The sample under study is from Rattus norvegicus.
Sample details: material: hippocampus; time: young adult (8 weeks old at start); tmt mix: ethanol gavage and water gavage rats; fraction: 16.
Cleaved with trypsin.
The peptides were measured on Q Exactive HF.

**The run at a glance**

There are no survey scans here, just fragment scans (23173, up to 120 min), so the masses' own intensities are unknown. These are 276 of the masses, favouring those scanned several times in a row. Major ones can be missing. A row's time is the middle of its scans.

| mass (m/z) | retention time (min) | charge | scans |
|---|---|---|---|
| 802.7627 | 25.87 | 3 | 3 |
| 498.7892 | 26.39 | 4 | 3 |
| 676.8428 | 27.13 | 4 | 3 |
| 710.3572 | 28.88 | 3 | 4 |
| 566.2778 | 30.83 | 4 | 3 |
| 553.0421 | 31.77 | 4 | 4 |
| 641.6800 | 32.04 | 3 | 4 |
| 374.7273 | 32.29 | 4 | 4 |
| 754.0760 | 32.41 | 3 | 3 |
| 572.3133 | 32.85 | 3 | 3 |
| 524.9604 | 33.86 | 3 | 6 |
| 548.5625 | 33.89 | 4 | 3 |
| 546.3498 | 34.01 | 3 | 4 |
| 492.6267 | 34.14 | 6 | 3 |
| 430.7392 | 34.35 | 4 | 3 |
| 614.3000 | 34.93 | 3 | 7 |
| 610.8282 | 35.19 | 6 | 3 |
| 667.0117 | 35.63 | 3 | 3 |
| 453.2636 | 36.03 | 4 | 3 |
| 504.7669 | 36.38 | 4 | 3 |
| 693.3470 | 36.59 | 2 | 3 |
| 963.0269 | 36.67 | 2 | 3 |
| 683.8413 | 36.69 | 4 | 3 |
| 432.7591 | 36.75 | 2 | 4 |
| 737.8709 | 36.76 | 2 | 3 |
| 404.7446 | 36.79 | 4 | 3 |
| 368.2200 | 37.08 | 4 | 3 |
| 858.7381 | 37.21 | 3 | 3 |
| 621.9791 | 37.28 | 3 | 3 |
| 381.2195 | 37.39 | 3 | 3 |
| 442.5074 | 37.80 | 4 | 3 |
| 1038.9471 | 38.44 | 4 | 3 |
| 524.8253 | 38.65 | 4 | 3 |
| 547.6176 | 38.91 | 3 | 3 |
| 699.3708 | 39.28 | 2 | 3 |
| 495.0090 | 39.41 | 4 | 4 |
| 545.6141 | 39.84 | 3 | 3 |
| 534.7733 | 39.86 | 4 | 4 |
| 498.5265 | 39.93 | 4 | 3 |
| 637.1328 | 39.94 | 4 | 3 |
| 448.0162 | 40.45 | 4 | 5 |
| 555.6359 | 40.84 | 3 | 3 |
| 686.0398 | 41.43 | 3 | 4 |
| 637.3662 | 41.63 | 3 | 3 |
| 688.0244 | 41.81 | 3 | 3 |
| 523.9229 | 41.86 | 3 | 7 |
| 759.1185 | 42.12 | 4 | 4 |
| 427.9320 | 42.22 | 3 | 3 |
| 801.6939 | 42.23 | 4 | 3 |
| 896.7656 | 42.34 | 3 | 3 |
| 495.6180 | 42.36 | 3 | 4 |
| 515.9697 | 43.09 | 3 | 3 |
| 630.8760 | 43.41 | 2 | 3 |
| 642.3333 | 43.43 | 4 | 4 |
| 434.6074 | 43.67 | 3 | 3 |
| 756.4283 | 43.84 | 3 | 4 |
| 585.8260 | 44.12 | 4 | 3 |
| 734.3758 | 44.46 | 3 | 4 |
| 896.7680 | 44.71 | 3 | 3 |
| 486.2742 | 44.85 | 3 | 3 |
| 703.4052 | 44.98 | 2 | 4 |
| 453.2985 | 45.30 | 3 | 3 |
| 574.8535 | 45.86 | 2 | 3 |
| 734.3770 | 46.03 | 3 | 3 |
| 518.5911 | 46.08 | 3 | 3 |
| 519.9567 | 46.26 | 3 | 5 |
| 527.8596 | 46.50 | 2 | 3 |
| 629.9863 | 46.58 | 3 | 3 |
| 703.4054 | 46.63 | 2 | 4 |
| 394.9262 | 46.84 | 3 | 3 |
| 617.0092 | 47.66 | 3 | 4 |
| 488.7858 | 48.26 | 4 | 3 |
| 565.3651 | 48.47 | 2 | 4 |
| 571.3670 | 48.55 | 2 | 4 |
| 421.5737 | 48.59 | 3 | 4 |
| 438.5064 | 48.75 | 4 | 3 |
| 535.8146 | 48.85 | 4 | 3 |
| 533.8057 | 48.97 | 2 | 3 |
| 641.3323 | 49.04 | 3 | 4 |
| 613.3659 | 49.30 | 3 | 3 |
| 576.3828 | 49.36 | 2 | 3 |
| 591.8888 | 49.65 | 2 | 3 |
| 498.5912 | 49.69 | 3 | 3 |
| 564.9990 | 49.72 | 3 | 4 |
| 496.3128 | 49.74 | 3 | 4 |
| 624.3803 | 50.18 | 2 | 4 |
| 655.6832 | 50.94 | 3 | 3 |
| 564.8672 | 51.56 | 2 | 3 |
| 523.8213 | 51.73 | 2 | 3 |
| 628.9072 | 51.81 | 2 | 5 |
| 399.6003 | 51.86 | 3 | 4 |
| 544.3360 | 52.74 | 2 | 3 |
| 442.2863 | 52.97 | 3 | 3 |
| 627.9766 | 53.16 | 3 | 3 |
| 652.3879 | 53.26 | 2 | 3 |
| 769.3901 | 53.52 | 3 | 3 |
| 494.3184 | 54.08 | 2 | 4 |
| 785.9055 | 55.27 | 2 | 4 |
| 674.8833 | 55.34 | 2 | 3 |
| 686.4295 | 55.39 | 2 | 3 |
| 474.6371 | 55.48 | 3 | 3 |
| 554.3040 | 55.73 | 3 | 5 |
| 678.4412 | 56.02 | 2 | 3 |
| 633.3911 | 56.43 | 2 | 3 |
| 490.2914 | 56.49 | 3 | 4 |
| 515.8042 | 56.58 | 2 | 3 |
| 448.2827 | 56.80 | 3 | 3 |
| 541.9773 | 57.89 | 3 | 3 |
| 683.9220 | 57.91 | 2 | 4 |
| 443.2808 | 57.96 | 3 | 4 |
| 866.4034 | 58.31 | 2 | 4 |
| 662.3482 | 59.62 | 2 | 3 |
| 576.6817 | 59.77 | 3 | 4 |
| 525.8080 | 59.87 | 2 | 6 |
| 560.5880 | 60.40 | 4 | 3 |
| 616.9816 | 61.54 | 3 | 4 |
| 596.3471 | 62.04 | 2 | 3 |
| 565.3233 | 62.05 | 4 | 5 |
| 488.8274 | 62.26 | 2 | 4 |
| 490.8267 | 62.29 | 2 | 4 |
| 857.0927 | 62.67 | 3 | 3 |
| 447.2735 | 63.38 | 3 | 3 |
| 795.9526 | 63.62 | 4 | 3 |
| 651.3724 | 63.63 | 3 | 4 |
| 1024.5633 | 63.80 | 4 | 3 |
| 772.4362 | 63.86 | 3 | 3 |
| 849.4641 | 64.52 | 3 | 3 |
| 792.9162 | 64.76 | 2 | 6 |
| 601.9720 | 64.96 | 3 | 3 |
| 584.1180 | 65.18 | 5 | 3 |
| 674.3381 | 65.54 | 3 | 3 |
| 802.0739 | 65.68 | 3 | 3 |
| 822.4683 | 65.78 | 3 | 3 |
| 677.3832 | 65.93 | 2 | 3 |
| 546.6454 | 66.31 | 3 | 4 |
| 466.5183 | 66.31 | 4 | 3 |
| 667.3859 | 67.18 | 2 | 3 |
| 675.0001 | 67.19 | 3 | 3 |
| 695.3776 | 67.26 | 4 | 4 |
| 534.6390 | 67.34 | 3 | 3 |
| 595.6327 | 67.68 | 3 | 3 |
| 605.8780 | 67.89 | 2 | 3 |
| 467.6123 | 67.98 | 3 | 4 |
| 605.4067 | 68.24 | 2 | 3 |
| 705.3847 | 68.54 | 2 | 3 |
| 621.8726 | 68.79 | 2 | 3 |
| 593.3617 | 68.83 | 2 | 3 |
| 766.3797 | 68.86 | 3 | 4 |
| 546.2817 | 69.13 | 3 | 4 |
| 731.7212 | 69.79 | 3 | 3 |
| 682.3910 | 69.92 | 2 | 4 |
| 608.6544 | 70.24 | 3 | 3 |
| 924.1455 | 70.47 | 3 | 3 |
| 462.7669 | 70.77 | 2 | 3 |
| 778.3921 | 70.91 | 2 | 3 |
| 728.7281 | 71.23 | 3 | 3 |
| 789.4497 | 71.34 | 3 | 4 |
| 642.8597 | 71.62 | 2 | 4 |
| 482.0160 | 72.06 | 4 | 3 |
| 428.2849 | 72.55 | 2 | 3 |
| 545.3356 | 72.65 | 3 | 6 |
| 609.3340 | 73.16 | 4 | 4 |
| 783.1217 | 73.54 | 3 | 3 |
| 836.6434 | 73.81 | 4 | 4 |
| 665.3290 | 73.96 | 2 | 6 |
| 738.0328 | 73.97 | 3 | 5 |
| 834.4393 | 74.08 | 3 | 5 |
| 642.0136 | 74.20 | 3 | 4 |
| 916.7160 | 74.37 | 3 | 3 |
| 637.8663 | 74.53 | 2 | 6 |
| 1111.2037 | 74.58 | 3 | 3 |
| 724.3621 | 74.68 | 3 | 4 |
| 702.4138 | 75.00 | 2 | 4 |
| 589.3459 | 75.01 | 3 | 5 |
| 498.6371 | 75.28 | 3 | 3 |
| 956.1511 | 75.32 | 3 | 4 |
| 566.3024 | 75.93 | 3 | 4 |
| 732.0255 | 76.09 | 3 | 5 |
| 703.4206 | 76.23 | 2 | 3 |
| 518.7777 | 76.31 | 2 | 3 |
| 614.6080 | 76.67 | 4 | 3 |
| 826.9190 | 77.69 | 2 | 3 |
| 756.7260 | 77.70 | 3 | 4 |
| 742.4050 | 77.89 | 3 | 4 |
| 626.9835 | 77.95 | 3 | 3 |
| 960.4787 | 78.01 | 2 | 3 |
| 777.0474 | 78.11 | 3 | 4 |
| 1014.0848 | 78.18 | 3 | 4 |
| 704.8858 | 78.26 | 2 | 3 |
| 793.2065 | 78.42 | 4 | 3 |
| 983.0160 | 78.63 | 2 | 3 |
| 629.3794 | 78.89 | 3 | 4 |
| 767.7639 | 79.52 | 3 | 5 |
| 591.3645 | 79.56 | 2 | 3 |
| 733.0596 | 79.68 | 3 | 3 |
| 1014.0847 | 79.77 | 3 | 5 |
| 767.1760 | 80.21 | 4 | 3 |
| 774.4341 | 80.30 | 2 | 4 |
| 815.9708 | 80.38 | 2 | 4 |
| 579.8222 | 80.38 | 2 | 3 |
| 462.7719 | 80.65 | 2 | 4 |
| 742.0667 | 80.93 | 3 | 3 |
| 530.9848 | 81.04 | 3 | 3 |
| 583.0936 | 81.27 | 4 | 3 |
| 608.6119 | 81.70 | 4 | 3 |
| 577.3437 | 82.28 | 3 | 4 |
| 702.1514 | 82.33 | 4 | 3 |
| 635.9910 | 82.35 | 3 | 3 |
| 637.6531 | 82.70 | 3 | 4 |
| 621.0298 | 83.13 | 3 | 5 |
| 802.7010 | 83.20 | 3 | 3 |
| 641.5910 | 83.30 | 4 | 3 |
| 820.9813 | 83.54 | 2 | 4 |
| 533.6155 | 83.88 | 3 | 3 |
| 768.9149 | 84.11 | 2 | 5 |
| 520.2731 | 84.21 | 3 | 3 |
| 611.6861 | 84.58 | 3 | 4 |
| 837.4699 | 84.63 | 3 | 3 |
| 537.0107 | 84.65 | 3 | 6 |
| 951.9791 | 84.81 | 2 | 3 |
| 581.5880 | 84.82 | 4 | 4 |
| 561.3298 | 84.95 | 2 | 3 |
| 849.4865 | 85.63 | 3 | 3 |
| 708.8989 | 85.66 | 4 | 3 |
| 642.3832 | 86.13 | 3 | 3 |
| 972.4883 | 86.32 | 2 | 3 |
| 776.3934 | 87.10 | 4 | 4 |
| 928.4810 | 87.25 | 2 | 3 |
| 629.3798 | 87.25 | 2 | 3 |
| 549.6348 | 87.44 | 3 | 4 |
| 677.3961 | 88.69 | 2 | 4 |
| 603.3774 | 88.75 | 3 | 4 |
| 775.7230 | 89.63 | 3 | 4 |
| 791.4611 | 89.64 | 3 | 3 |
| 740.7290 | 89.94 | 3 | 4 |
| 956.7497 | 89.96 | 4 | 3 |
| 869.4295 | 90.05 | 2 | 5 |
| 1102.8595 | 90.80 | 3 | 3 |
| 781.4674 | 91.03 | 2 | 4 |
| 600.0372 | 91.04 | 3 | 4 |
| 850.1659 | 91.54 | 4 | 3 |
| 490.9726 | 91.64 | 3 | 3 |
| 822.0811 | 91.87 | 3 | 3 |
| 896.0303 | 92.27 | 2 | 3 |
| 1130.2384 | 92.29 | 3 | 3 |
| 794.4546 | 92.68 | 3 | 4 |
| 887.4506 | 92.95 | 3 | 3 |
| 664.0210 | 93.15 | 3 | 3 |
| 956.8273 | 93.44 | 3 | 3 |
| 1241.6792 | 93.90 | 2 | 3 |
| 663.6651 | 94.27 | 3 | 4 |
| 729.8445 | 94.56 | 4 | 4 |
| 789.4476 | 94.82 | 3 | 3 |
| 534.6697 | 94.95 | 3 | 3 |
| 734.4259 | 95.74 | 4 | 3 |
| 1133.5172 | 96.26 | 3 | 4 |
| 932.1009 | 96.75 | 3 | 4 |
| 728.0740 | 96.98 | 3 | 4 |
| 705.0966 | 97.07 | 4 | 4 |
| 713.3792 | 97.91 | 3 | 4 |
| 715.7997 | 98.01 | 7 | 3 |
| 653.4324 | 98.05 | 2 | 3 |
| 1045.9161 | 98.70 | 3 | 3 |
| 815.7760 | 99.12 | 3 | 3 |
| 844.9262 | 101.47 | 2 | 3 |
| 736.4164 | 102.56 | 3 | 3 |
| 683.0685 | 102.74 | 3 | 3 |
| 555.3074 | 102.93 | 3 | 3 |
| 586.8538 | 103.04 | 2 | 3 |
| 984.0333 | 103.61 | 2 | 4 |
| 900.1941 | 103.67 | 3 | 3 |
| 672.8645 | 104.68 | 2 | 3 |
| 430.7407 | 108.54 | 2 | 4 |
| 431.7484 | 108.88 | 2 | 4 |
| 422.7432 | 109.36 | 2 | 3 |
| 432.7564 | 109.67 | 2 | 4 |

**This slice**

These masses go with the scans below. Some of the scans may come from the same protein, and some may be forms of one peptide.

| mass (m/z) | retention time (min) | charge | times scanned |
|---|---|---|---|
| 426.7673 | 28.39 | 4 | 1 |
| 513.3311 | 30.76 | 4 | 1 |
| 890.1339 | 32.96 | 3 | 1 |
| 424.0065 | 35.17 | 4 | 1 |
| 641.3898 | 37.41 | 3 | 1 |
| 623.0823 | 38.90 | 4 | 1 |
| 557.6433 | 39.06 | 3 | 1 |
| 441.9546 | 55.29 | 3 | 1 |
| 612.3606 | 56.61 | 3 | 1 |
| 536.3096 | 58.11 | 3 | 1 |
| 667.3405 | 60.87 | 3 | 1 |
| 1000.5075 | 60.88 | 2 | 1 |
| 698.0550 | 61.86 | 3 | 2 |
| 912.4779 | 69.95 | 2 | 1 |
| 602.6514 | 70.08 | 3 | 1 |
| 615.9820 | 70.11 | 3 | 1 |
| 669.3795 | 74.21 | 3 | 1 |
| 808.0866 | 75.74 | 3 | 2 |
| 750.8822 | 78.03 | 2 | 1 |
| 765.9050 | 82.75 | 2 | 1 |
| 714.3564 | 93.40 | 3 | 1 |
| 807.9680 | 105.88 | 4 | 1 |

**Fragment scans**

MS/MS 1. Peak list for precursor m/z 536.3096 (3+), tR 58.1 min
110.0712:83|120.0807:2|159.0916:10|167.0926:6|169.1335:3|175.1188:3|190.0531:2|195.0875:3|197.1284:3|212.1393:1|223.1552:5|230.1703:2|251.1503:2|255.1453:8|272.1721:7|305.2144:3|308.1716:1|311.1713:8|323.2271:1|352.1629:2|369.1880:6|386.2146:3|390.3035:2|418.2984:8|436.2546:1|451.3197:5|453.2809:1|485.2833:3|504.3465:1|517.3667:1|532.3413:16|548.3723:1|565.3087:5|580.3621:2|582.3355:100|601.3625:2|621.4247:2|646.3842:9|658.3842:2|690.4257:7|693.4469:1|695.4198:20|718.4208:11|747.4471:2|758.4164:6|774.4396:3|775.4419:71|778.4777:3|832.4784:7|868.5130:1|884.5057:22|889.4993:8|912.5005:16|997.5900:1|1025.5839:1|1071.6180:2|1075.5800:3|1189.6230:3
Ranked matches:
- [+304.2071]-LNWGHIPVNPR - 0.99
From: Heparan sulfate proteoglycan 2 (Hspg2, F1LTJ5)
Explained peaks: [(175.1188, "y1"), (272.1721, "y2"), (386.2146, "y3"), (485.2833, "y4"), (582.3355, "y5"), (695.4198, "y6"), (832.4784, "y7"), (889.4993, "y8"), (1075.5800, "y9"), (1189.6230, "y10"), (418.2984, "b1"), (532.3413, "b2"), (718.4208, "b3"), (775.4419, "b4"), (912.5005, "b5"), (1025.5839, "b6"), (255.1453, "y2-NH3"), (369.1880, "y3-NH3"), (565.3087, "y5-NH3"), (758.4164, "b4-NH3"), (390.3035, "a1"), (504.3465, "a2"), (690.4257, "a3"), (747.4471, "a4"), (884.5057, "a5"), (997.5900, "a6"), (167.0926, "int. GH-CO"), (169.1335, "int. PV-CO"), (195.0875, "int. GH"), (197.1284, "int. PV"), (223.1552, "int. HI-CO"), (251.1503, "int. HI"), (308.1716, "int. GHI"), (311.1713, "int. PVN"), (110.0712, "immonium H"), (159.0916, "immonium W"), (305.2144, "cleaved tag")]

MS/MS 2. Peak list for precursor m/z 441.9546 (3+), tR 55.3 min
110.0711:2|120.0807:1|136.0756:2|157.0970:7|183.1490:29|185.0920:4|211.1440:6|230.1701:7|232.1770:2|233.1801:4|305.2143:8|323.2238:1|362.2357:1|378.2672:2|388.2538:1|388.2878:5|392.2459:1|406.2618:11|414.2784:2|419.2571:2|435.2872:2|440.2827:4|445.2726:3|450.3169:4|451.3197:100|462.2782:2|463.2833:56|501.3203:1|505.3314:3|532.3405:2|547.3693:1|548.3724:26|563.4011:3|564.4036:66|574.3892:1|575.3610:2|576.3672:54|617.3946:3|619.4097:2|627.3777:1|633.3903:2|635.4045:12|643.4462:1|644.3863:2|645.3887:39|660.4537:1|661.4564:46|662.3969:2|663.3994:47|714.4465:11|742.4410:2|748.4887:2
Ranked matches:
- [+304.2071]-TGLSPLK[+304.2071] - 0.99
From: RCG33529, isoform CRA_c (rCG_33529, A6HIL3)
Explained peaks: [(451.3197, "y1"), (564.4036, "y2"), (661.4564, "y3"), (748.4887, "y4"), (406.2618, "b1"), (463.2833, "b2"), (576.3672, "b3"), (663.3994, "b4"), (643.4462, "y3-H2O"), (445.2726, "b2-H2O"), (645.3887, "b4-H2O"), (742.4410, "b5-H2O"), (378.2672, "a1"), (435.2872, "a2"), (548.3724, "a3"), (635.4045, "a4"), (157.0970, "int. SP-CO"), (183.1490, "int. PL-CO"), (185.0920, "int. SP"), (211.1440, "int. PL"), (305.2143, "cleaved tag")]

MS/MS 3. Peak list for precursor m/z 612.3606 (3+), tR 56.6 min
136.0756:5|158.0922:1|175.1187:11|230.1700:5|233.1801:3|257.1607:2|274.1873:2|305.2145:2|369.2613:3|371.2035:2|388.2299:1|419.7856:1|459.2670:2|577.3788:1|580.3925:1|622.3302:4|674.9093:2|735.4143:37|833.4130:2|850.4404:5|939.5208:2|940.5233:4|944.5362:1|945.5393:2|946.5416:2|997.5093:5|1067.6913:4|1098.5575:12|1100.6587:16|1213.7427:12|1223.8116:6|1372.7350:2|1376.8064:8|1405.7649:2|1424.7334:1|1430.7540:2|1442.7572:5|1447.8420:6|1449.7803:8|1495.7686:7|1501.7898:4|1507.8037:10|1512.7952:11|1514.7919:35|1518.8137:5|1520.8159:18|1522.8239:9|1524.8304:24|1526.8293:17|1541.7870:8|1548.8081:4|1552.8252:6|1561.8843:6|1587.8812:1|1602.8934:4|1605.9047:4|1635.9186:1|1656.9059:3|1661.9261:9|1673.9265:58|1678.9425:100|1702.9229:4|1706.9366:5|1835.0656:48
Ranked matches:
- [+304.2071]-K[+304.2071]TFDLYANVR - 0.99
From: Isocitrate dehydrogenase [NAD] subunit alpha, mitochondrial (Idh3a, Q99NA5)
Explained peaks: [(175.1187, "y1"), (274.1873, "y2"), (388.2299, "y3"), (459.2670, "y4"), (622.3302, "y5"), (735.4143, "y6"), (850.4404, "y7"), (997.5093, "y8"), (1098.5575, "y9"), (369.2613, "b1++"), (419.7856, "b2++"), (1100.6587, "b4"), (1213.7427, "b5"), (1376.8064, "b6"), (1447.8420, "b7"), (1561.8843, "b8"), (158.0922, "y1-NH3"), (257.1607, "y2-NH3"), (371.2035, "y3-NH3"), (833.4130, "y7-NH3"), (1835.0656, "parent"), (136.0756, "immonium Y"), (305.2145, "cleaved tag")]

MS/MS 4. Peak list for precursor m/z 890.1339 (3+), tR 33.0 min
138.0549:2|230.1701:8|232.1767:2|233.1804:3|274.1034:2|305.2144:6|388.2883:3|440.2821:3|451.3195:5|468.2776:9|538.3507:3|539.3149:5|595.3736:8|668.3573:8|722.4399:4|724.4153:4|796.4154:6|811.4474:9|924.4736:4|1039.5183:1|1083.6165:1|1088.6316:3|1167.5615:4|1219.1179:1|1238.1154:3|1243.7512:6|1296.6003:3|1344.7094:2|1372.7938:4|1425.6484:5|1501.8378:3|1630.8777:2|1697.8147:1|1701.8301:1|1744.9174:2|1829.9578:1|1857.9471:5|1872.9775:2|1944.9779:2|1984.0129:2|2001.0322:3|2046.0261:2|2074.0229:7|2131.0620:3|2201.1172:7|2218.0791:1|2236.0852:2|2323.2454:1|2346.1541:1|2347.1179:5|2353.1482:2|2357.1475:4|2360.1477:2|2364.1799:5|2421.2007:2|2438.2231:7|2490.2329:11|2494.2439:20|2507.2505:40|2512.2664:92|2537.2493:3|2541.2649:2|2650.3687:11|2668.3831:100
Ranked matches:
- [+304.2071]-YAEQQNEEEK[+304.2071]SEGSK[+304.2071] - 0.99
From: ATP-dependent RNA helicase DHX29 (Dhx29, D3ZHW0)
Explained peaks: [(451.3195, "y1"), (538.3507, "y2"), (595.3736, "y3"), (724.4153, "y4"), (811.4474, "y5"), (1243.7512, "y6"), (1372.7938, "y7"), (1501.8378, "y8"), (1630.8777, "y9"), (1744.9174, "y10"), (1872.9775, "y11"), (2001.0322, "y12"), (2201.1172, "y14"), (468.2776, "b1"), (539.3149, "b2"), (668.3573, "b3"), (796.4154, "b4"), (924.4736, "b5"), (1167.5615, "b7"), (1296.6003, "b8"), (1425.6484, "b9"), (1857.9471, "b10"), (1944.9779, "b11"), (2074.0229, "b12"), (2218.0791, "b14"), (1984.0129, "y12-NH3"), (440.2821, "a1"), (1829.9578, "a10"), (2046.0261, "a12"), (2668.3831, "parent"), (274.1034, "int. SEG"), (305.2144, "cleaved tag")]

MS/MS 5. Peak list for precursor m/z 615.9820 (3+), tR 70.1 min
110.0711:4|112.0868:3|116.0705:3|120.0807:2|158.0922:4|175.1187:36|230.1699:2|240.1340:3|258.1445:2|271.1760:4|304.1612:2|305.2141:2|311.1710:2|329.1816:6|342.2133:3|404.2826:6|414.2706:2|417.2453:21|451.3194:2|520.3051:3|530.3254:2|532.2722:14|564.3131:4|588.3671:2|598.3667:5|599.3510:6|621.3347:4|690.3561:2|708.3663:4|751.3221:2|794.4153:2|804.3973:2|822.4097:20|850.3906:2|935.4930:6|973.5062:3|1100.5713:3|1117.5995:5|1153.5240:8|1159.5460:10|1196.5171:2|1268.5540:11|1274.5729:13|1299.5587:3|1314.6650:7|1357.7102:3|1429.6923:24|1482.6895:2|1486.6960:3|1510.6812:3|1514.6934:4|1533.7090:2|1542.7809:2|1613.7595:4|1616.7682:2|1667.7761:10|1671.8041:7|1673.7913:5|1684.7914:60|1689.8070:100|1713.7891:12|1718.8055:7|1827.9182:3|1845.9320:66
Ranked matches:
- [+304.2071]-SQLSC[+57.0215]VVVDDIER and a sodium ion in place of a proton (+21.982 Da), position not fixed by the fragments - 0.40
From: Vesicle-fusing ATPase (Nsf, Q9QUL6), if the peptide is right
Explained peaks: [(175.1187, "y1"), (304.1612, "y2"), (417.2453, "y3"), (532.2722, "y4"), (520.3051, "b2"), (1314.6650, "b9"), (1429.6923, "b10"), (1542.7809, "b11"), (1671.8041, "b12"), (158.0922, "y1-NH3"), (751.3221, "y6-NH3"), (850.3906, "y7-NH3"), (1196.5171, "y10-NH3"), (1845.9320, "parent"), (311.1710, "int. QLS-H2O"), (329.1816, "int. QLS"), (112.0868, "immonium R-NH3"), (305.2141, "cleaved tag")]

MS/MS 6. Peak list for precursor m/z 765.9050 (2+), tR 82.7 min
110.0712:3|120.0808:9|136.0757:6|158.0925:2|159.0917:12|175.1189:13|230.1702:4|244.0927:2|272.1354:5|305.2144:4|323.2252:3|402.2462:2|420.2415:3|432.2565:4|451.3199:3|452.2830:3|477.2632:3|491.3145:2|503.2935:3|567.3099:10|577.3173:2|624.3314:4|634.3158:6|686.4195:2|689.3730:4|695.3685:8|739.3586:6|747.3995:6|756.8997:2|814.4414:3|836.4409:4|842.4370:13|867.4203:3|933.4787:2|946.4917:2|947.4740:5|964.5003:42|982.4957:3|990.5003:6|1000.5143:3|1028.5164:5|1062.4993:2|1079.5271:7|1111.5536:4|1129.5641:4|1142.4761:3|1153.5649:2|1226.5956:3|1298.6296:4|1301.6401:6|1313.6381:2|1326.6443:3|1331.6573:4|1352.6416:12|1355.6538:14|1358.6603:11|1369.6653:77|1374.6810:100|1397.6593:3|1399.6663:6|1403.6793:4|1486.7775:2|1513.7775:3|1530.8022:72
Ranked matches:
- [+304.2071]-FDQFWTINR - 0.99
From: Autophagy protein 5 (Atg5, Q3MQ06)
Explained peaks: [(175.1189, "y1"), (402.2462, "y3"), (503.2935, "y4"), (689.3730, "y5"), (836.4409, "y6"), (964.5003, "y7"), (1079.5271, "y8"), (452.2830, "b1"), (567.3099, "b2"), (695.3685, "b3"), (842.4370, "b4"), (1028.5164, "b5"), (1129.5641, "b6"), (158.0925, "y1-NH3"), (272.1354, "y2-NH3"), (946.4917, "y7-H2O"), (947.4740, "y7-NH3"), (1062.4993, "y8-NH3"), (1111.5536, "b6-H2O"), (814.4414, "a4"), (756.8997, "parent-H2O++"), (1530.8022, "parent"), (120.0808, "immonium F"), (159.0917, "immonium W"), (305.2144, "cleaved tag")]

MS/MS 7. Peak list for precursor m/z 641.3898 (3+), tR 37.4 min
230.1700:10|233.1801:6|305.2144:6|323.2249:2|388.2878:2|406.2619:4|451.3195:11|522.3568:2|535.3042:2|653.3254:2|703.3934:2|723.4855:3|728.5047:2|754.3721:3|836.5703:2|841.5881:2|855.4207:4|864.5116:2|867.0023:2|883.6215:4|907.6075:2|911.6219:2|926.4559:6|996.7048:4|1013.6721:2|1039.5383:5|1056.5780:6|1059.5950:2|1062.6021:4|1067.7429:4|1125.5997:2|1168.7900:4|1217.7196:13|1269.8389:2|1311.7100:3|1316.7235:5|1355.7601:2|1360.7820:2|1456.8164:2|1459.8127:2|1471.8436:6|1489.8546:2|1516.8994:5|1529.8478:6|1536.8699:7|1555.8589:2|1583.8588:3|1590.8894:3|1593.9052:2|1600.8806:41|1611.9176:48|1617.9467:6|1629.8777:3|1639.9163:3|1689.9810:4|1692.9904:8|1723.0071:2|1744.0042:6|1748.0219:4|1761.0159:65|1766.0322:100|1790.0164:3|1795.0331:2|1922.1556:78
Ranked matches:
- [+304.2071]-TC[+57.0215]STTALK[+304.2071]K[+304.2071] - 0.90
From: Heterochromatin protein 1-binding protein 3 (Hp1bp3, Q6P747)
Explained peaks: [(451.3195, "y1"), (883.6215, "y2"), (996.7048, "y3"), (1067.7429, "y4"), (1168.7900, "y5"), (1269.8389, "y6"), (1516.8994, "y8"), (406.2619, "b1"), (653.3254, "b3"), (754.3721, "b4"), (855.4207, "b5"), (926.4559, "b6"), (1039.5383, "b7"), (1471.8436, "b8"), (1922.1556, "parent"), (305.2144, "cleaved tag")]

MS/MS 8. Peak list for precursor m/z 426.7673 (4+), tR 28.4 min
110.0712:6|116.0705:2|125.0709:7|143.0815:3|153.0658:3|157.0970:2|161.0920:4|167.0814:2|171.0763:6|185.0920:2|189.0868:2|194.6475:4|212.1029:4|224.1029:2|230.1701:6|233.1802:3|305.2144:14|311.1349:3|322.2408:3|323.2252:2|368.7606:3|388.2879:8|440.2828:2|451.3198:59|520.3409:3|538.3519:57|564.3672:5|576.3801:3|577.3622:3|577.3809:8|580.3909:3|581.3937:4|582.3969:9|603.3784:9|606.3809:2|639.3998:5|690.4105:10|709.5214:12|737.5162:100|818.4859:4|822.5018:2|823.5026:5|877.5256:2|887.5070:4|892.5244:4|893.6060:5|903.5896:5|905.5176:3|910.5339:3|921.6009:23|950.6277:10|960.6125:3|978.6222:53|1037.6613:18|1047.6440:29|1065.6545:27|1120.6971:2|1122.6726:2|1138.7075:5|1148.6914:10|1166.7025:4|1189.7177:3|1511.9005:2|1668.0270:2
Ranked matches:
- [+304.2071]-K[+304.2071]PSGSTSK[+304.2071] - 0.99
From: Heterochromatin protein 1-binding protein 3 (Hp1bp3, Q6P747)
Explained peaks: [(451.3198, "y1"), (538.3519, "y2"), (639.3998, "y3"), (737.5162, "b1"), (921.6009, "b3"), (978.6222, "b4"), (1065.6545, "b5"), (1166.7025, "b6"), (520.3409, "y2-H2O"), (903.5896, "b3-H2O"), (960.6125, "b4-H2O"), (1047.6440, "b5-H2O"), (1148.6914, "b6-H2O"), (709.5214, "a1"), (893.6060, "a3"), (950.6277, "a4"), (1037.6613, "a5"), (1138.7075, "a6"), (157.0970, "int. PS-CO"), (161.0920, "int. ST-CO"), (167.0814, "int. PS-H2O"), (171.0763, "int. ST-H2O"), (185.0920, "int. PS"), (189.0868, "int. ST"), (305.2144, "cleaved tag")]

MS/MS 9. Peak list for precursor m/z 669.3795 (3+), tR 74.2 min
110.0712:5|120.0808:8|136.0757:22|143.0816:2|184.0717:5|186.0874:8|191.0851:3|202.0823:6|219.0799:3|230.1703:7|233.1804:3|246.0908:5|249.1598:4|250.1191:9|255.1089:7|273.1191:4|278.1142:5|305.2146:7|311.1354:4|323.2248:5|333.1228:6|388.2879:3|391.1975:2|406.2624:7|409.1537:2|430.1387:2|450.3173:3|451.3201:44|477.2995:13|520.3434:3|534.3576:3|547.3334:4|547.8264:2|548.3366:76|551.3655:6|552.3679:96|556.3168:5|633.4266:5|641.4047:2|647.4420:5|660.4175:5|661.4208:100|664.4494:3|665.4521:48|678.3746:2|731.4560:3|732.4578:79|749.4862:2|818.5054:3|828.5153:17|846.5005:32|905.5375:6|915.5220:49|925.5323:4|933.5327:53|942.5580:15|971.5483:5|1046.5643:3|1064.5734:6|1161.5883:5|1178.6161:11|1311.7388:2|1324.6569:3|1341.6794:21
Ranked matches:
- [+304.2071]-TAAIANSMNYLTK[+304.2071] - 0.99
From: UDP-glucose:glycoprotein glucosyltransferase 1 (Uggt1, Q9JLA3)
Explained peaks: [(451.3201, "y1"), (552.3679, "y2"), (665.4521, "y3"), (828.5153, "y4"), (942.5580, "y5"), (406.2624, "b1"), (477.2995, "b2"), (548.3366, "b3"), (661.4208, "b4"), (732.4578, "b5"), (846.5005, "b6"), (933.5327, "b7"), (1064.5734, "b8"), (1178.6161, "b9"), (1341.6794, "b10"), (534.3576, "y2-H2O"), (647.4420, "y3-H2O"), (925.5323, "y5-NH3"), (915.5220, "b7-H2O"), (1046.5643, "b8-H2O"), (1161.5883, "b9-NH3"), (1324.6569, "b10-NH3"), (520.3434, "a3"), (633.4266, "a4"), (818.5054, "a6"), (905.5375, "a7"), (143.0816, "int. AA"), (184.0717, "int. NS-H2O"), (186.0874, "int. AN"), (191.0851, "int. SM-CO"), (202.0823, "int. NS"), (219.0799, "int. SM"), (246.0908, "int. MN"), (250.1191, "int. NY-CO"), (255.1089, "int. ANS-H2O"), (273.1191, "int. ANS"), (278.1142, "int. NY"), (333.1228, "int. NSM"), (391.1975, "int. NYL"), (409.1537, "int. MNY"), (136.0757, "immonium Y"), (305.2146, "cleaved tag")]

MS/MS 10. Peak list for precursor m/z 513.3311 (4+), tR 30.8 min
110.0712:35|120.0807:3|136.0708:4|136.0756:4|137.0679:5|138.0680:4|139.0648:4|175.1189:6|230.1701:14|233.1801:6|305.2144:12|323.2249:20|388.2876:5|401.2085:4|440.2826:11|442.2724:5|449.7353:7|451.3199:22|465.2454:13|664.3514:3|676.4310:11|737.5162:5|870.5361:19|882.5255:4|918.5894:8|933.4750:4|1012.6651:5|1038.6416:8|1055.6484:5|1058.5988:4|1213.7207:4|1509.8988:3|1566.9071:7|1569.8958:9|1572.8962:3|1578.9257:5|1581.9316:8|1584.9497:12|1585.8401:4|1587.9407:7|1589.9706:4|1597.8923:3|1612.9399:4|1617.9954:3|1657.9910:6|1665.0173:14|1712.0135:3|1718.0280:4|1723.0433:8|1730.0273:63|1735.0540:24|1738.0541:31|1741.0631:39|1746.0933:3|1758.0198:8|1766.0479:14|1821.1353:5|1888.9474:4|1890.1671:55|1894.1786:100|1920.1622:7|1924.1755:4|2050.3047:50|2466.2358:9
Ranked matches:
- [+304.2071]-K[+304.2071]VSDK[+304.2071]EK[+304.2071] - 0.90
From: Dynamin-like GTPase OPA1, mitochondrial (Opa1, Q2TA68)
Explained peaks: [(451.3199, "y1"), (1012.6651, "y3"), (737.5162, "b1"), (1038.6416, "b4"), (2050.3047, "parent"), (305.2144, "cleaved tag")]

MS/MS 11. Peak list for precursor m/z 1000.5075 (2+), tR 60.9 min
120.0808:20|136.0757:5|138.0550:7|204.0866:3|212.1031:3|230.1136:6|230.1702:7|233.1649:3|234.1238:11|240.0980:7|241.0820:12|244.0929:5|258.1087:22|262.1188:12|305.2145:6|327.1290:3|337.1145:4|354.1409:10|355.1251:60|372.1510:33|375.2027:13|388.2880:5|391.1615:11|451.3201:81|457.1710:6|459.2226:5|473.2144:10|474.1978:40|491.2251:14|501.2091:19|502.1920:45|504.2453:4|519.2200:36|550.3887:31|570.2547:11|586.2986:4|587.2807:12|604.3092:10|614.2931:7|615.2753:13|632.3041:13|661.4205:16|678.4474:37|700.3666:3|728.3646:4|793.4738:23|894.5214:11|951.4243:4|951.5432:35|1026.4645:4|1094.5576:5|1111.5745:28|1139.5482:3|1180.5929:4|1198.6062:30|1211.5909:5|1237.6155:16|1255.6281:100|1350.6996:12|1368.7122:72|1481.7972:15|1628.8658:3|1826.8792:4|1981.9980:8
Ranked matches:
- QENFILGSC[+57.0215]GTDQVK[+304.2071] - 0.99
From: Protein rogdi homolog (Rogdi, Q4V7D2)
Explained peaks: [(451.3201, "y1"), (550.3887, "y2"), (678.4474, "y3"), (793.4738, "y4"), (894.5214, "y5"), (951.5432, "y6"), (1111.5745, "y7"), (1198.6062, "y8"), (1255.6281, "y9"), (1368.7122, "y10"), (1481.7972, "y11"), (1628.8658, "y12"), (258.1087, "b2"), (372.1510, "b3"), (519.2200, "b4"), (632.3041, "b5"), (661.4205, "y3-NH3"), (1094.5576, "y7-NH3"), (1180.5929, "y8-H2O"), (1237.6155, "y9-H2O"), (1350.6996, "y10-H2O"), (240.0980, "b2-H2O"), (241.0820, "b2-NH3"), (354.1409, "b3-H2O"), (355.1251, "b3-NH3"), (501.2091, "b4-H2O"), (502.1920, "b4-NH3"), (614.2931, "b5-H2O"), (615.2753, "b5-NH3"), (728.3646, "b6-NH3"), (230.1136, "a2"), (491.2251, "a4"), (604.3092, "a5"), (234.1238, "int. NF-CO"), (244.0929, "int. EN"), (262.1188, "int. NF"), (375.2027, "int. NFI"), (391.1615, "int. ENF"), (504.2453, "int. ENFI"), (120.0808, "immonium F"), (305.2145, "cleaved tag")]

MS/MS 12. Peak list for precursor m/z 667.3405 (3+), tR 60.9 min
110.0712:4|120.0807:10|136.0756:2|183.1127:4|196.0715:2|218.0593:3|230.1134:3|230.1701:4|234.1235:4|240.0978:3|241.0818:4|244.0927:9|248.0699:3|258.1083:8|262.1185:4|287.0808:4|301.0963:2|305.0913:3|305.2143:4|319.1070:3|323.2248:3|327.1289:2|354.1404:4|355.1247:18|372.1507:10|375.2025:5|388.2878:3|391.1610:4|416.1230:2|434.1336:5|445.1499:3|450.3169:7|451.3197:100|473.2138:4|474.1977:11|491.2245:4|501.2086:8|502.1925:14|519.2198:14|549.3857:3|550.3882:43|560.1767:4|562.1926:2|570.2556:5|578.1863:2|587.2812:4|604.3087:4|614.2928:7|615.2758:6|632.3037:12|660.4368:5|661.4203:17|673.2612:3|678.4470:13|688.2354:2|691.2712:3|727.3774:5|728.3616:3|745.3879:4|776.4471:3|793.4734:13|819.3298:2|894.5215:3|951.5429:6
The same neutral mass as scan 11, at another charge and at about the same time. The peaks in common include that scan's b4, b5, y1, y2, y3, y4, y5 and y6.
Ranked matches:
- QENFILGSC[+57.0215]GTDQVK[+304.2071] - 0.99
From: Protein rogdi homolog (Rogdi, Q4V7D2)
Explained peaks: [(451.3197, "y1"), (550.3882, "y2"), (678.4470, "y3"), (793.4734, "y4"), (894.5215, "y5"), (951.5429, "y6"), (258.1083, "b2"), (372.1507, "b3"), (519.2198, "b4"), (632.3037, "b5"), (745.3879, "b6"), (660.4368, "y3-H2O"), (661.4203, "y3-NH3"), (776.4471, "y4-NH3"), (240.0978, "b2-H2O"), (241.0818, "b2-NH3"), (354.1404, "b3-H2O"), (355.1247, "b3-NH3"), (501.2086, "b4-H2O"), (502.1925, "b4-NH3"), (614.2928, "b5-H2O"), (615.2758, "b5-NH3"), (727.3774, "b6-H2O"), (728.3616, "b6-NH3"), (230.1134, "a2"), (491.2245, "a4"), (604.3087, "a5"), (218.0593, "int. C[+57.0215]G"), (234.1235, "int. NF-CO"), (244.0927, "int. EN"), (248.0699, "int. SC[+57.0215]"), (262.1185, "int. NF"), (287.0808, "int. GSC[+57.0215]-H2O"), (301.0963, "int. C[+57.0215]GT-H2O"), (305.0913, "int. GSC[+57.0215]"), (319.1070, "int. C[+57.0215]GT"), (375.2025, "int. NFI"), (391.1610, "int. ENF"), (434.1336, "int. C[+57.0215]GTD"), (120.0807, "immonium F"), (305.2143, "cleaved tag")]

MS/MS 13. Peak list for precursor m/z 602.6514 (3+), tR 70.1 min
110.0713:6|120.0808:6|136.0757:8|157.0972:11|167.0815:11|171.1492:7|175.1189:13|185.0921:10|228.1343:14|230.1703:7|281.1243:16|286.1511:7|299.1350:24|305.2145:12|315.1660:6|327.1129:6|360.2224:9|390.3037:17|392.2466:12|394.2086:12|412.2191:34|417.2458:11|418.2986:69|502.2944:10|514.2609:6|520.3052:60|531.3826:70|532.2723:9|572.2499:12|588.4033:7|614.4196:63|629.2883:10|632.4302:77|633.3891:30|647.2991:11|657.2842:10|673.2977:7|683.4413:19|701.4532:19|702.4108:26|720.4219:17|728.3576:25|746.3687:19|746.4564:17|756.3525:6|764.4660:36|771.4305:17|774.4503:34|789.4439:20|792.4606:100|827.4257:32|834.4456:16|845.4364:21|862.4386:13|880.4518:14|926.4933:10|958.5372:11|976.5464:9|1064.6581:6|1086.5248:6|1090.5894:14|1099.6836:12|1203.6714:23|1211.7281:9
Ranked matches: unknown

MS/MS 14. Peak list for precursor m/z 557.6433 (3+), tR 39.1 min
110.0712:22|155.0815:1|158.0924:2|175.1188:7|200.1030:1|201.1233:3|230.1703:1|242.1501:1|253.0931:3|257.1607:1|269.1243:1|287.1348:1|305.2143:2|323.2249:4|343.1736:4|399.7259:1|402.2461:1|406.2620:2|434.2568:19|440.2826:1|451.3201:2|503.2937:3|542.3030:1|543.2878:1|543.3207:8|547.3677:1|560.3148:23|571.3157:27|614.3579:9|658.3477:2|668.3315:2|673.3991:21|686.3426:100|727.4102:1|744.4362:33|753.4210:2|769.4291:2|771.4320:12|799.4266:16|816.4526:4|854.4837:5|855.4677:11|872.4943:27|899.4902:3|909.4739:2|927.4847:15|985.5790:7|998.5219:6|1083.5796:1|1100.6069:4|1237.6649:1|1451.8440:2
Ranked matches:
- [+304.2071]-ENEIHLTQQVR - 0.60
From: Tripartite motif family-like 1 (Triml1, D4A221), if the peptide is right
Explained peaks: [(175.1188, "y1"), (402.2461, "y3"), (744.4362, "y6"), (1237.6649, "y10"), (434.2568, "b1"), (927.4847, "b5"), (571.3157, "b7++"), (158.0924, "y1-NH3"), (257.1607, "y2-NH3"), (727.4102, "y6-NH3"), (909.4739, "b5-H2O"), (406.2620, "a1"), (899.4902, "a5"), (110.0712, "immonium H"), (305.2143, "cleaved tag")]

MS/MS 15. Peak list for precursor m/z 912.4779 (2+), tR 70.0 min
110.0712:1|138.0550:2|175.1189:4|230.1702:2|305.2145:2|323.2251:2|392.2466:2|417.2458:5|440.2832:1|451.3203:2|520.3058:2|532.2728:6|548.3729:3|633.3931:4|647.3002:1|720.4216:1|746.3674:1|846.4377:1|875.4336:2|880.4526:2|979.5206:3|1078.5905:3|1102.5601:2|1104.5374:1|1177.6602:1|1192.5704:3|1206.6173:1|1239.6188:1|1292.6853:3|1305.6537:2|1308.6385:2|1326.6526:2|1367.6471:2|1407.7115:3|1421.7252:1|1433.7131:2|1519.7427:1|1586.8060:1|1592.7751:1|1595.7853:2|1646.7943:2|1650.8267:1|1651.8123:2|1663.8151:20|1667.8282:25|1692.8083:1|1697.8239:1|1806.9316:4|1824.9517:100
Ranked matches:
- [+304.2071]-SQLSC[+57.0215]VVVDDIER - 0.99
From: Vesicle-fusing ATPase (Nsf, Q9QUL6)
Explained peaks: [(175.1189, "y1"), (417.2458, "y3"), (532.2728, "y4"), (647.3002, "y5"), (746.3674, "y6"), (1104.5374, "y9"), (392.2466, "b1"), (520.3058, "b2"), (633.3931, "b3"), (720.4216, "b4"), (880.4526, "b5"), (979.5206, "b6"), (1078.5905, "b7"), (1177.6602, "b8"), (1292.6853, "b9"), (1407.7115, "b10"), (305.2145, "cleaved tag")]

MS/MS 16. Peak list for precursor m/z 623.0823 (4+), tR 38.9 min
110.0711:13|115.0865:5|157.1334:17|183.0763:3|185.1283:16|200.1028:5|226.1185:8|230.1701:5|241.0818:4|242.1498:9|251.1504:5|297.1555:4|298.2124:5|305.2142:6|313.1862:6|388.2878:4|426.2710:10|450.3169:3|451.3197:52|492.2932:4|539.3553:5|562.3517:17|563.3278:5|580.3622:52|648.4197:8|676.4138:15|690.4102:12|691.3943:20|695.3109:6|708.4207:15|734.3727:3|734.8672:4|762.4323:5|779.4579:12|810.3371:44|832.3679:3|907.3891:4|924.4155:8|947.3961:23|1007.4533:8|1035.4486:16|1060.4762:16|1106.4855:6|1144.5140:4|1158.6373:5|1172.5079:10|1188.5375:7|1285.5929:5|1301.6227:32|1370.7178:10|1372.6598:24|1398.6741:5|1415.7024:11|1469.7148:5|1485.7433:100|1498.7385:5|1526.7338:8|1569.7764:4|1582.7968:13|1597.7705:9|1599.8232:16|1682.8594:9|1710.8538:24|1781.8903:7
Ranked matches:
- LALQLHPDRNPDDPQAQEK[+304.2071] - 0.99
From: DnaJ homolog subfamily B member 11 (Dnajb11, Q6TUG0)
Explained peaks: [(451.3197, "y1"), (580.3622, "y2"), (708.4207, "y3"), (779.4579, "y4"), (185.1283, "b2"), (298.2124, "b3"), (426.2710, "b4"), (539.3553, "b5"), (676.4138, "b6"), (1158.6373, "b10"), (1370.7178, "b12"), (1485.7433, "b13"), (1582.7968, "b14"), (1710.8538, "b15"), (1781.8903, "b16"), (562.3517, "y2-H2O"), (690.4102, "y3-H2O"), (691.3943, "y3-NH3"), (762.4323, "y4-NH3"), (734.3727, "b13-H2O++"), (734.8672, "b13-NH3++"), (157.1334, "a2"), (648.4197, "a6"), (1682.8594, "a15"), (200.1028, "int. QA"), (226.1185, "int. PQ"), (242.1498, "int. LQ"), (251.1504, "int. LH"), (297.1555, "int. PQA"), (313.1862, "int. ALQ"), (492.2932, "int. LQLH"), (695.3109, "int. PDRNPD"), (110.0711, "immonium H"), (305.2142, "cleaved tag")]

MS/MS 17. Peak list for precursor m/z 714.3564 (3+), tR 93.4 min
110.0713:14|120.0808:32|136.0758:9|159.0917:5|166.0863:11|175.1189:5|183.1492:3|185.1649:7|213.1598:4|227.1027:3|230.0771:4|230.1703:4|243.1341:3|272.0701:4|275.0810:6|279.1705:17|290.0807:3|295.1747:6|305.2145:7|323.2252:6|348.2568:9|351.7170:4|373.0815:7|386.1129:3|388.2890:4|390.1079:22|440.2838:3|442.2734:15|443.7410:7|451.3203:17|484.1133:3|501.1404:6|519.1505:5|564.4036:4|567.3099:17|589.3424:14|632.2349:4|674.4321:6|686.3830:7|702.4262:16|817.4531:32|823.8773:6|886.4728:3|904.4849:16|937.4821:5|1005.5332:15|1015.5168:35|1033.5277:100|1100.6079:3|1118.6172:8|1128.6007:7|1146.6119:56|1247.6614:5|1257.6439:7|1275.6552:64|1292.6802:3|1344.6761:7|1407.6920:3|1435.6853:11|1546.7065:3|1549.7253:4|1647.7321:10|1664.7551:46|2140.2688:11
Ranked matches:
- [+304.2071]-HFIDSELEC[+57.0215]NDVVLF - 0.99
From: Dynamin-like GTPase OPA1, mitochondrial (Opa1, Q2TA68)
Explained peaks: [(166.0863, "y1"), (279.1705, "y2"), (442.2734, "b1"), (589.3424, "b2"), (295.1747, "b2++"), (702.4262, "b3"), (351.7170, "b3++"), (817.4531, "b4"), (904.4849, "b5"), (1033.5277, "b6"), (1146.6119, "b7"), (1275.6552, "b8"), (1435.6853, "b9"), (1549.7253, "b10"), (1664.7551, "b11"), (886.4728, "b5-H2O"), (443.7410, "b5-H2O++"), (1015.5168, "b6-H2O"), (1128.6007, "b7-H2O"), (1257.6439, "b8-H2O"), (1647.7321, "b11-NH3"), (823.8773, "b11-H2O++"), (674.4321, "a3"), (1005.5332, "a6"), (1118.6172, "a7"), (1247.6614, "a8"), (1407.6920, "a9"), (185.1649, "int. VL-CO"), (213.1598, "int. VL"), (230.0771, "int. ND"), (243.1341, "int. EL"), (272.0701, "int. EC[+57.0215]-H2O"), (275.0810, "int. C[+57.0215]N"), (290.0807, "int. EC[+57.0215]"), (390.1079, "int. C[+57.0215]ND"), (519.1505, "int. EC[+57.0215]ND"), (110.0713, "immonium H"), (120.0808, "immonium F"), (305.2145, "cleaved tag")]

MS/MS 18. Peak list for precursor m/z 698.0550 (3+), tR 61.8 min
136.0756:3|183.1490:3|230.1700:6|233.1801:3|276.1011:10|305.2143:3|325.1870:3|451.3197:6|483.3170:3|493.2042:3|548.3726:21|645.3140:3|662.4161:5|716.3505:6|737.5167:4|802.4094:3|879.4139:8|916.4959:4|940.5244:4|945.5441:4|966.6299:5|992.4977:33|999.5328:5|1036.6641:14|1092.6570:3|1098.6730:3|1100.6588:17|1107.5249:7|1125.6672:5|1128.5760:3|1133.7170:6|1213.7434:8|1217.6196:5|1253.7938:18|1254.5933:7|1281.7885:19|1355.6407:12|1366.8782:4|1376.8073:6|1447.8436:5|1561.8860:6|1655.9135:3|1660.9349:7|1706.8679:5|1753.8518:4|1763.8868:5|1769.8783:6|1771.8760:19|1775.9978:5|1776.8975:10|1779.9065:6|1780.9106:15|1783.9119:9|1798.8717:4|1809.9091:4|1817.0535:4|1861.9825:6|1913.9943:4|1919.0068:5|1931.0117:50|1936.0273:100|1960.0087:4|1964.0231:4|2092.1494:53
Compared with scan 3, the neutral mass is about 257.08 Da heavier. Shared peaks include scan 3's b4, b5, b6, b7 and b8. Moved by the same mass: scan 3's y3 to 645.3140 (y5 here), y4 to 716.3505 (y6 here), y5 to 879.4139 (y7 here), y6 to 992.4977 (y8 here), y7 to 1107.5249 (y9 here).
Ranked matches:
- [+304.2071]-K[+304.2071]TFDLYANVRPC[+57.0215] - 0.99
From: Isocitrate dehydrogenase [NAD] subunit alpha, mitochondrial (Idh3a, Q99NA5)
Explained peaks: [(276.1011, "y2"), (645.3140, "y5"), (716.3505, "y6"), (879.4139, "y7"), (992.4977, "y8"), (1107.5249, "y9"), (1254.5933, "y10"), (1355.6407, "y11"), (737.5167, "b1"), (1100.6588, "b4"), (1213.7434, "b5"), (1376.8073, "b6"), (1447.8436, "b7"), (1561.8860, "b8"), (1817.0535, "b10"), (2092.1494, "parent"), (136.0756, "immonium Y"), (305.2143, "cleaved tag")]

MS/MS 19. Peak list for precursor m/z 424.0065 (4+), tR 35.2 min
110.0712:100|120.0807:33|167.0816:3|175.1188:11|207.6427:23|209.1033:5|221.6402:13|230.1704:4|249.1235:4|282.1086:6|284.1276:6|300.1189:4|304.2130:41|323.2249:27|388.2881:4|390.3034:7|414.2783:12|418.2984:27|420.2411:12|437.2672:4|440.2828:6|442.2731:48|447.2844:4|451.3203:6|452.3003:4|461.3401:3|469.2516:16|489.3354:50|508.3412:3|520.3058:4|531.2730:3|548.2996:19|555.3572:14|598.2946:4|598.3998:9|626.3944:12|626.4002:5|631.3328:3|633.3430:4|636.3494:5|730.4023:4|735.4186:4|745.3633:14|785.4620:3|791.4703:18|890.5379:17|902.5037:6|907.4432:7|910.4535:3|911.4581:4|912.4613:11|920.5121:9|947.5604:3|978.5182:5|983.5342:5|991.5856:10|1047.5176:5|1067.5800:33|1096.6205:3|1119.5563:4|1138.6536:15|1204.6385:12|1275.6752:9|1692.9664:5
Ranked matches:
- [+304.2071]-HLFTPADK[+304.2071]R - 0.99
From: DIS3 homolog, exosome endoribonuclease and 3'-5' exoribonuclease (Dis3, F7EPZ4)
Explained peaks: [(175.1188, "y1"), (304.2130, "y2++"), (890.5379, "y5"), (991.5856, "y6"), (1138.6536, "y7"), (442.2731, "b1"), (221.6402, "b1++"), (555.3572, "b2"), (785.4620, "b4-H2O"), (414.2783, "a1"), (249.1235, "int. FT"), (110.0712, "immonium H"), (120.0807, "immonium F")]

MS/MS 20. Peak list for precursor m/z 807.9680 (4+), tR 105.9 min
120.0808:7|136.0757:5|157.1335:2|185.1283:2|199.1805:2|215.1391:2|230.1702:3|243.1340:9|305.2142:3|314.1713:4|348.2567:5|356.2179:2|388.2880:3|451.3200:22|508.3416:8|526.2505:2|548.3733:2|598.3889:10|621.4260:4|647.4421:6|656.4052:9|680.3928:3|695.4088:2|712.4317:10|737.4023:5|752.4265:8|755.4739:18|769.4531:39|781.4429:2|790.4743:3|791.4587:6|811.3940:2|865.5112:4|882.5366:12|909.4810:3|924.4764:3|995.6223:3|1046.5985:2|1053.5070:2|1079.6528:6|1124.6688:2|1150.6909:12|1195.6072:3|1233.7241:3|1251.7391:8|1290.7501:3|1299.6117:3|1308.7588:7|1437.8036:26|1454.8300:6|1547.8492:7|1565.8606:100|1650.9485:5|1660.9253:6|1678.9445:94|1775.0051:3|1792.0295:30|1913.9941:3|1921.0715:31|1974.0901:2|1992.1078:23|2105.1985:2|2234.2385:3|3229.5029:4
Ranked matches:
- [+304.2071]-TIHVPNIATGEQLLEALELLGNFK[+304.2071] - 0.99
From: Vesicle-fusing ATPase (Nsf, Q9QUL6)
Explained peaks: [(451.3200, "y1"), (598.3889, "y2"), (712.4317, "y3"), (769.4531, "y4"), (882.5366, "y5"), (995.6223, "y6"), (1124.6688, "y7"), (656.4052, "b3"), (755.4739, "b4"), (1079.6528, "b7"), (1150.6909, "b8"), (1251.7391, "b9"), (1308.7588, "b10"), (1437.8036, "b11"), (1565.8606, "b12"), (1678.9445, "b13"), (1792.0295, "b14"), (1921.0715, "b15"), (1992.1078, "b16"), (2105.1985, "b17"), (2234.2385, "b18"), (695.4088, "y3-NH3"), (752.4265, "y4-NH3"), (865.5112, "y5-NH3"), (1233.7241, "b9-H2O"), (1290.7501, "b10-H2O"), (1547.8492, "b12-H2O"), (1660.9253, "b13-H2O"), (1775.0051, "b14-NH3"), (1974.0901, "b16-H2O"), (1650.9485, "a13"), (157.1335, "int. IA-CO"), (185.1283, "int. IA"), (215.1391, "int. LE-CO"), (243.1340, "int. LE"), (314.1713, "int. LEA"), (356.2179, "int. LLE"), (120.0808, "immonium F"), (305.2142, "cleaved tag")]

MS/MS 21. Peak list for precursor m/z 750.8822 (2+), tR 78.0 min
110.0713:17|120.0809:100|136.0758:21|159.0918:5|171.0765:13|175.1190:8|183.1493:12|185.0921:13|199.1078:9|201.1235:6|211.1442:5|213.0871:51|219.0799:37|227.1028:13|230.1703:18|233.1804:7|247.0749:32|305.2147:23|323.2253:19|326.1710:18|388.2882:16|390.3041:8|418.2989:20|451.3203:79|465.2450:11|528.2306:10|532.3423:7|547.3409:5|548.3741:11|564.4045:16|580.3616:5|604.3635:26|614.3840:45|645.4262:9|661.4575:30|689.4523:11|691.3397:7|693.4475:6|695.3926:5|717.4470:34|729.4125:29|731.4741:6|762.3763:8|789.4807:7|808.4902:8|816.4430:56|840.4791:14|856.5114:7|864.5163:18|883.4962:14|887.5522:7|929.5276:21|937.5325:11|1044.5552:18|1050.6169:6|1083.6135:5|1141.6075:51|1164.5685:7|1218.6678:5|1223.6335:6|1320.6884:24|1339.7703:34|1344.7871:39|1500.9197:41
Ranked matches:
- DMIPDLSDYK[+304.2071] - 0.99
From: Dynamin-like GTPase OPA1, mitochondrial (Opa1, Q2TA68)
Explained peaks: [(451.3203, "y1"), (614.3840, "y2"), (729.4125, "y3"), (816.4430, "y4"), (929.5276, "y5"), (1044.5552, "y6"), (1141.6075, "y7"), (247.0749, "b2"), (219.0799, "a2"), (326.1710, "int. IPD"), (528.2306, "int. PDLSD"), (136.0758, "immonium Y"), (305.2147, "cleaved tag")]

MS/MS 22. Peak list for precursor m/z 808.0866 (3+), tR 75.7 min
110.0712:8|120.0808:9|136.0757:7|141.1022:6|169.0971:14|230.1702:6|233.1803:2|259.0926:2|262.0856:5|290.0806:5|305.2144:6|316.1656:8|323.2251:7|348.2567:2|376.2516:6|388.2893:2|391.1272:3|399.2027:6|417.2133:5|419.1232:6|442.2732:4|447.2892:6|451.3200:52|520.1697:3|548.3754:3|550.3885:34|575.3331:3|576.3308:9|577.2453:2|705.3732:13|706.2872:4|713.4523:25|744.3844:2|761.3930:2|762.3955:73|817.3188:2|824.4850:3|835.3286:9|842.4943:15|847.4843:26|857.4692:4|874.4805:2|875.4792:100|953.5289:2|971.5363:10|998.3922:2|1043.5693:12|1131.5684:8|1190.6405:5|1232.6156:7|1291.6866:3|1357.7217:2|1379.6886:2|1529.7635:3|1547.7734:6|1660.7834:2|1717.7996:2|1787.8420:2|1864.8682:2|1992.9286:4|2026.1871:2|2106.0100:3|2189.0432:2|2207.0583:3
Ranked matches:
- [+304.2071]-AAEEGIPAFTC[+57.0215]EEYVK[+304.2071] - 0.99
From: DIS3 homolog, exosome endoribonuclease and 3'-5' exoribonuclease (Dis3, F7EPZ4)
Explained peaks: [(451.3200, "y1"), (550.3885, "y2"), (713.4523, "y3"), (842.4943, "y4"), (971.5363, "y5"), (1131.5684, "y6"), (1232.6156, "y7"), (1379.6886, "y8"), (1547.7734, "y10"), (376.2516, "b1"), (447.2892, "b2"), (576.3308, "b3"), (705.3732, "b4"), (762.3955, "b5"), (875.4792, "b6"), (1043.5693, "b8"), (1190.6405, "b9"), (1291.6866, "b10"), (824.4850, "y4-H2O"), (953.5289, "y5-H2O"), (1529.7635, "y10-H2O"), (744.3844, "b5-H2O"), (857.4692, "b6-H2O"), (348.2567, "a1"), (847.4843, "a6"), (141.1022, "int. PA-CO"), (169.0971, "int. PA"), (259.0926, "int. EE"), (262.0856, "int. TC[+57.0215]"), (290.0806, "int. C[+57.0215]E"), (316.1656, "int. PAF"), (391.1272, "int. TC[+57.0215]E"), (417.2133, "int. PAFT"), (419.1232, "int. C[+57.0215]EE"), (520.1697, "int. TC[+57.0215]EE"), (577.2453, "int. PAFTC[+57.0215]"), (706.2872, "int. PAFTC[+57.0215]E"), (120.0808, "immonium F"), (136.0757, "immonium Y"), (305.2144, "cleaved tag")]

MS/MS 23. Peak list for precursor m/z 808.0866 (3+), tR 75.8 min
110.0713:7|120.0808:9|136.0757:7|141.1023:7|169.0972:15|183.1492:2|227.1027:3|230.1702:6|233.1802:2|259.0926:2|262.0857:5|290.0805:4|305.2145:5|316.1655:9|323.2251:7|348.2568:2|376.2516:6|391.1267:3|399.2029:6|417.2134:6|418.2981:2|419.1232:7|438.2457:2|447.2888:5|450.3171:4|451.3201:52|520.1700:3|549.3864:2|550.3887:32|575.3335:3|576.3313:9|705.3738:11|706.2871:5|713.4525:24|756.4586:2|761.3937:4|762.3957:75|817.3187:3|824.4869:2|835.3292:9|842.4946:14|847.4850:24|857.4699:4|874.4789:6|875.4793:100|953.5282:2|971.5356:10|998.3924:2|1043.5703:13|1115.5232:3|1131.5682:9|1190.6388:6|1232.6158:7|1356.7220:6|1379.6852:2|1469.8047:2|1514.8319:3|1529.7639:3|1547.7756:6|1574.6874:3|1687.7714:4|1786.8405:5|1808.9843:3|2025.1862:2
Same precursor as scan 22 and at about the same time. Shared peaks include scan 22's y2, y3, y4, y5, y6, y7, y8 and y10.
Ranked matches:
- [+304.2071]-AAEEGIPAFTC[+57.0215]EEYVK[+304.2071] - 0.99
From: DIS3 homolog, exosome endoribonuclease and 3'-5' exoribonuclease (Dis3, F7EPZ4)
Explained peaks: [(451.3201, "y1"), (550.3887, "y2"), (713.4525, "y3"), (842.4946, "y4"), (971.5356, "y5"), (1131.5682, "y6"), (1232.6158, "y7"), (1379.6852, "y8"), (1547.7756, "y10"), (376.2516, "b1"), (447.2888, "b2"), (576.3313, "b3"), (705.3738, "b4"), (762.3957, "b5"), (875.4793, "b6"), (1043.5703, "b8"), (1190.6388, "b9"), (824.4869, "y4-H2O"), (953.5282, "y5-H2O"), (1529.7639, "y10-H2O"), (857.4699, "b6-H2O"), (348.2568, "a1"), (847.4850, "a6"), (141.1023, "int. PA-CO"), (169.0972, "int. PA"), (259.0926, "int. EE"), (262.0857, "int. TC[+57.0215]"), (290.0805, "int. C[+57.0215]E"), (316.1655, "int. PAF"), (391.1267, "int. TC[+57.0215]E"), (417.2134, "int. PAFT"), (419.1232, "int. C[+57.0215]EE"), (520.1700, "int. TC[+57.0215]EE"), (706.2871, "int. PAFTC[+57.0215]E"), (120.0808, "immonium F"), (136.0757, "immonium Y"), (305.2145, "cleaved tag")]

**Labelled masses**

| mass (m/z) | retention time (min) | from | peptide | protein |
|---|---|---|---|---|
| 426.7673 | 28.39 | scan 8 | [+304.2071]-K[+304.2071]PSGSTSK[+304.2071] | Hp1bp3 |
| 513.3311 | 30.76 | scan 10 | [+304.2071]-K[+304.2071]VSDK[+304.2071]EK[+304.2071] | Opa1 |
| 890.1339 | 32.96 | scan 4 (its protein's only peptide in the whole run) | [+304.2071]-YAEQQNEEEK[+304.2071]SEGSK[+304.2071] | Dhx29 (rests on one peptide) |
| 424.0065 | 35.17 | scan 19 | [+304.2071]-HLFTPADK[+304.2071]R | Dis3 |
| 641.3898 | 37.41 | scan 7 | [+304.2071]-TC[+57.0215]STTALK[+304.2071]K[+304.2071] | Hp1bp3 |
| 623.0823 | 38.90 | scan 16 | LALQLHPDRNPDDPQAQEK[+304.2071] | Dnajb11 |
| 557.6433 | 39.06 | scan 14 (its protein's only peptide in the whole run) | [+304.2071]-ENEIHLTQQVR (uncertain) | Triml1, if the peptide is right (rests on one peptide) |
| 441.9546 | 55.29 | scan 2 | [+304.2071]-TGLSPLK[+304.2071] | RCG33529, isoform CRA_c (A6HIL3) |
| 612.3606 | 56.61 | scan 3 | [+304.2071]-K[+304.2071]TFDLYANVR | Idh3a |
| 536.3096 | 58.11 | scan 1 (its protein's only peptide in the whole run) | [+304.2071]-LNWGHIPVNPR | Hspg2 (rests on one peptide) |
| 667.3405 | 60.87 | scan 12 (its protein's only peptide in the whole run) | QENFILGSC[+57.0215]GTDQVK[+304.2071] | Rogdi (rests on one peptide) |
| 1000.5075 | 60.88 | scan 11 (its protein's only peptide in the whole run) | QENFILGSC[+57.0215]GTDQVK[+304.2071] | Rogdi (rests on one peptide) |
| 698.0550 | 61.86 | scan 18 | [+304.2071]-K[+304.2071]TFDLYANVRPC[+57.0215] | Idh3a |
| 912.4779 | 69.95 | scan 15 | [+304.2071]-SQLSC[+57.0215]VVVDDIER | Nsf |
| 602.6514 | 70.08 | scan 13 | unlabelled | - |
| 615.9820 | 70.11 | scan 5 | [+304.2071]-SQLSC[+57.0215]VVVDDIER + a sodium ion in place of a proton (+21.982 Da) (site open) (only a guess) | Nsf, if the peptide is right |
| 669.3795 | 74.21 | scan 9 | [+304.2071]-TAAIANSMNYLTK[+304.2071] | Uggt1 |
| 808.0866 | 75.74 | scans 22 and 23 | [+304.2071]-AAEEGIPAFTC[+57.0215]EEYVK[+304.2071] | Dis3 |
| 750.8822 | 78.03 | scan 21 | DMIPDLSDYK[+304.2071] | Opa1 |
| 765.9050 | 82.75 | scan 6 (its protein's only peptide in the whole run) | [+304.2071]-FDQFWTINR | Atg5 (rests on one peptide) |
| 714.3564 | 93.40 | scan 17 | [+304.2071]-HFIDSELEC[+57.0215]NDVVLF | Opa1 |
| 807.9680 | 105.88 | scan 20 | [+304.2071]-TIHVPNIATGEQLLEALELLGNFK[+304.2071] | Nsf |

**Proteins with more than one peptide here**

- Scans 3 and 18: 2 peptides of Isocitrate dehydrogenase [NAD] subunit alpha, mitochondrial (Idh3a, Q99NA5). These scans cover residues 116-127 of its 366 residues.
- Scans 7 and 8: 2 peptides of Heterochromatin protein 1-binding protein 3 (Hp1bp3, Q6P747). These scans cover residues 356-364 and 517-524 of its 553 residues.
- Scans 10, 17 and 21: 3 peptides of Dynamin-like GTPase OPA1, mitochondrial (Opa1, Q2TA68). These scans cover residues 124-133, 208-214 and 866-880 of its 960 residues.
- Scans 15 and 20: 2 peptides of Vesicle-fusing ATPase (Nsf, Q9QUL6). These scans cover residues 595-607 and 664-687 of its 744 residues. Scan 5 may belong here too.
- Scans 19, 22 and 23: 2 peptides of DIS3 homolog, exosome endoribonuclease and 3'-5' exoribonuclease (Dis3, F7EPZ4). These scans cover residues 252-267 and 439-447 of its 1026 residues.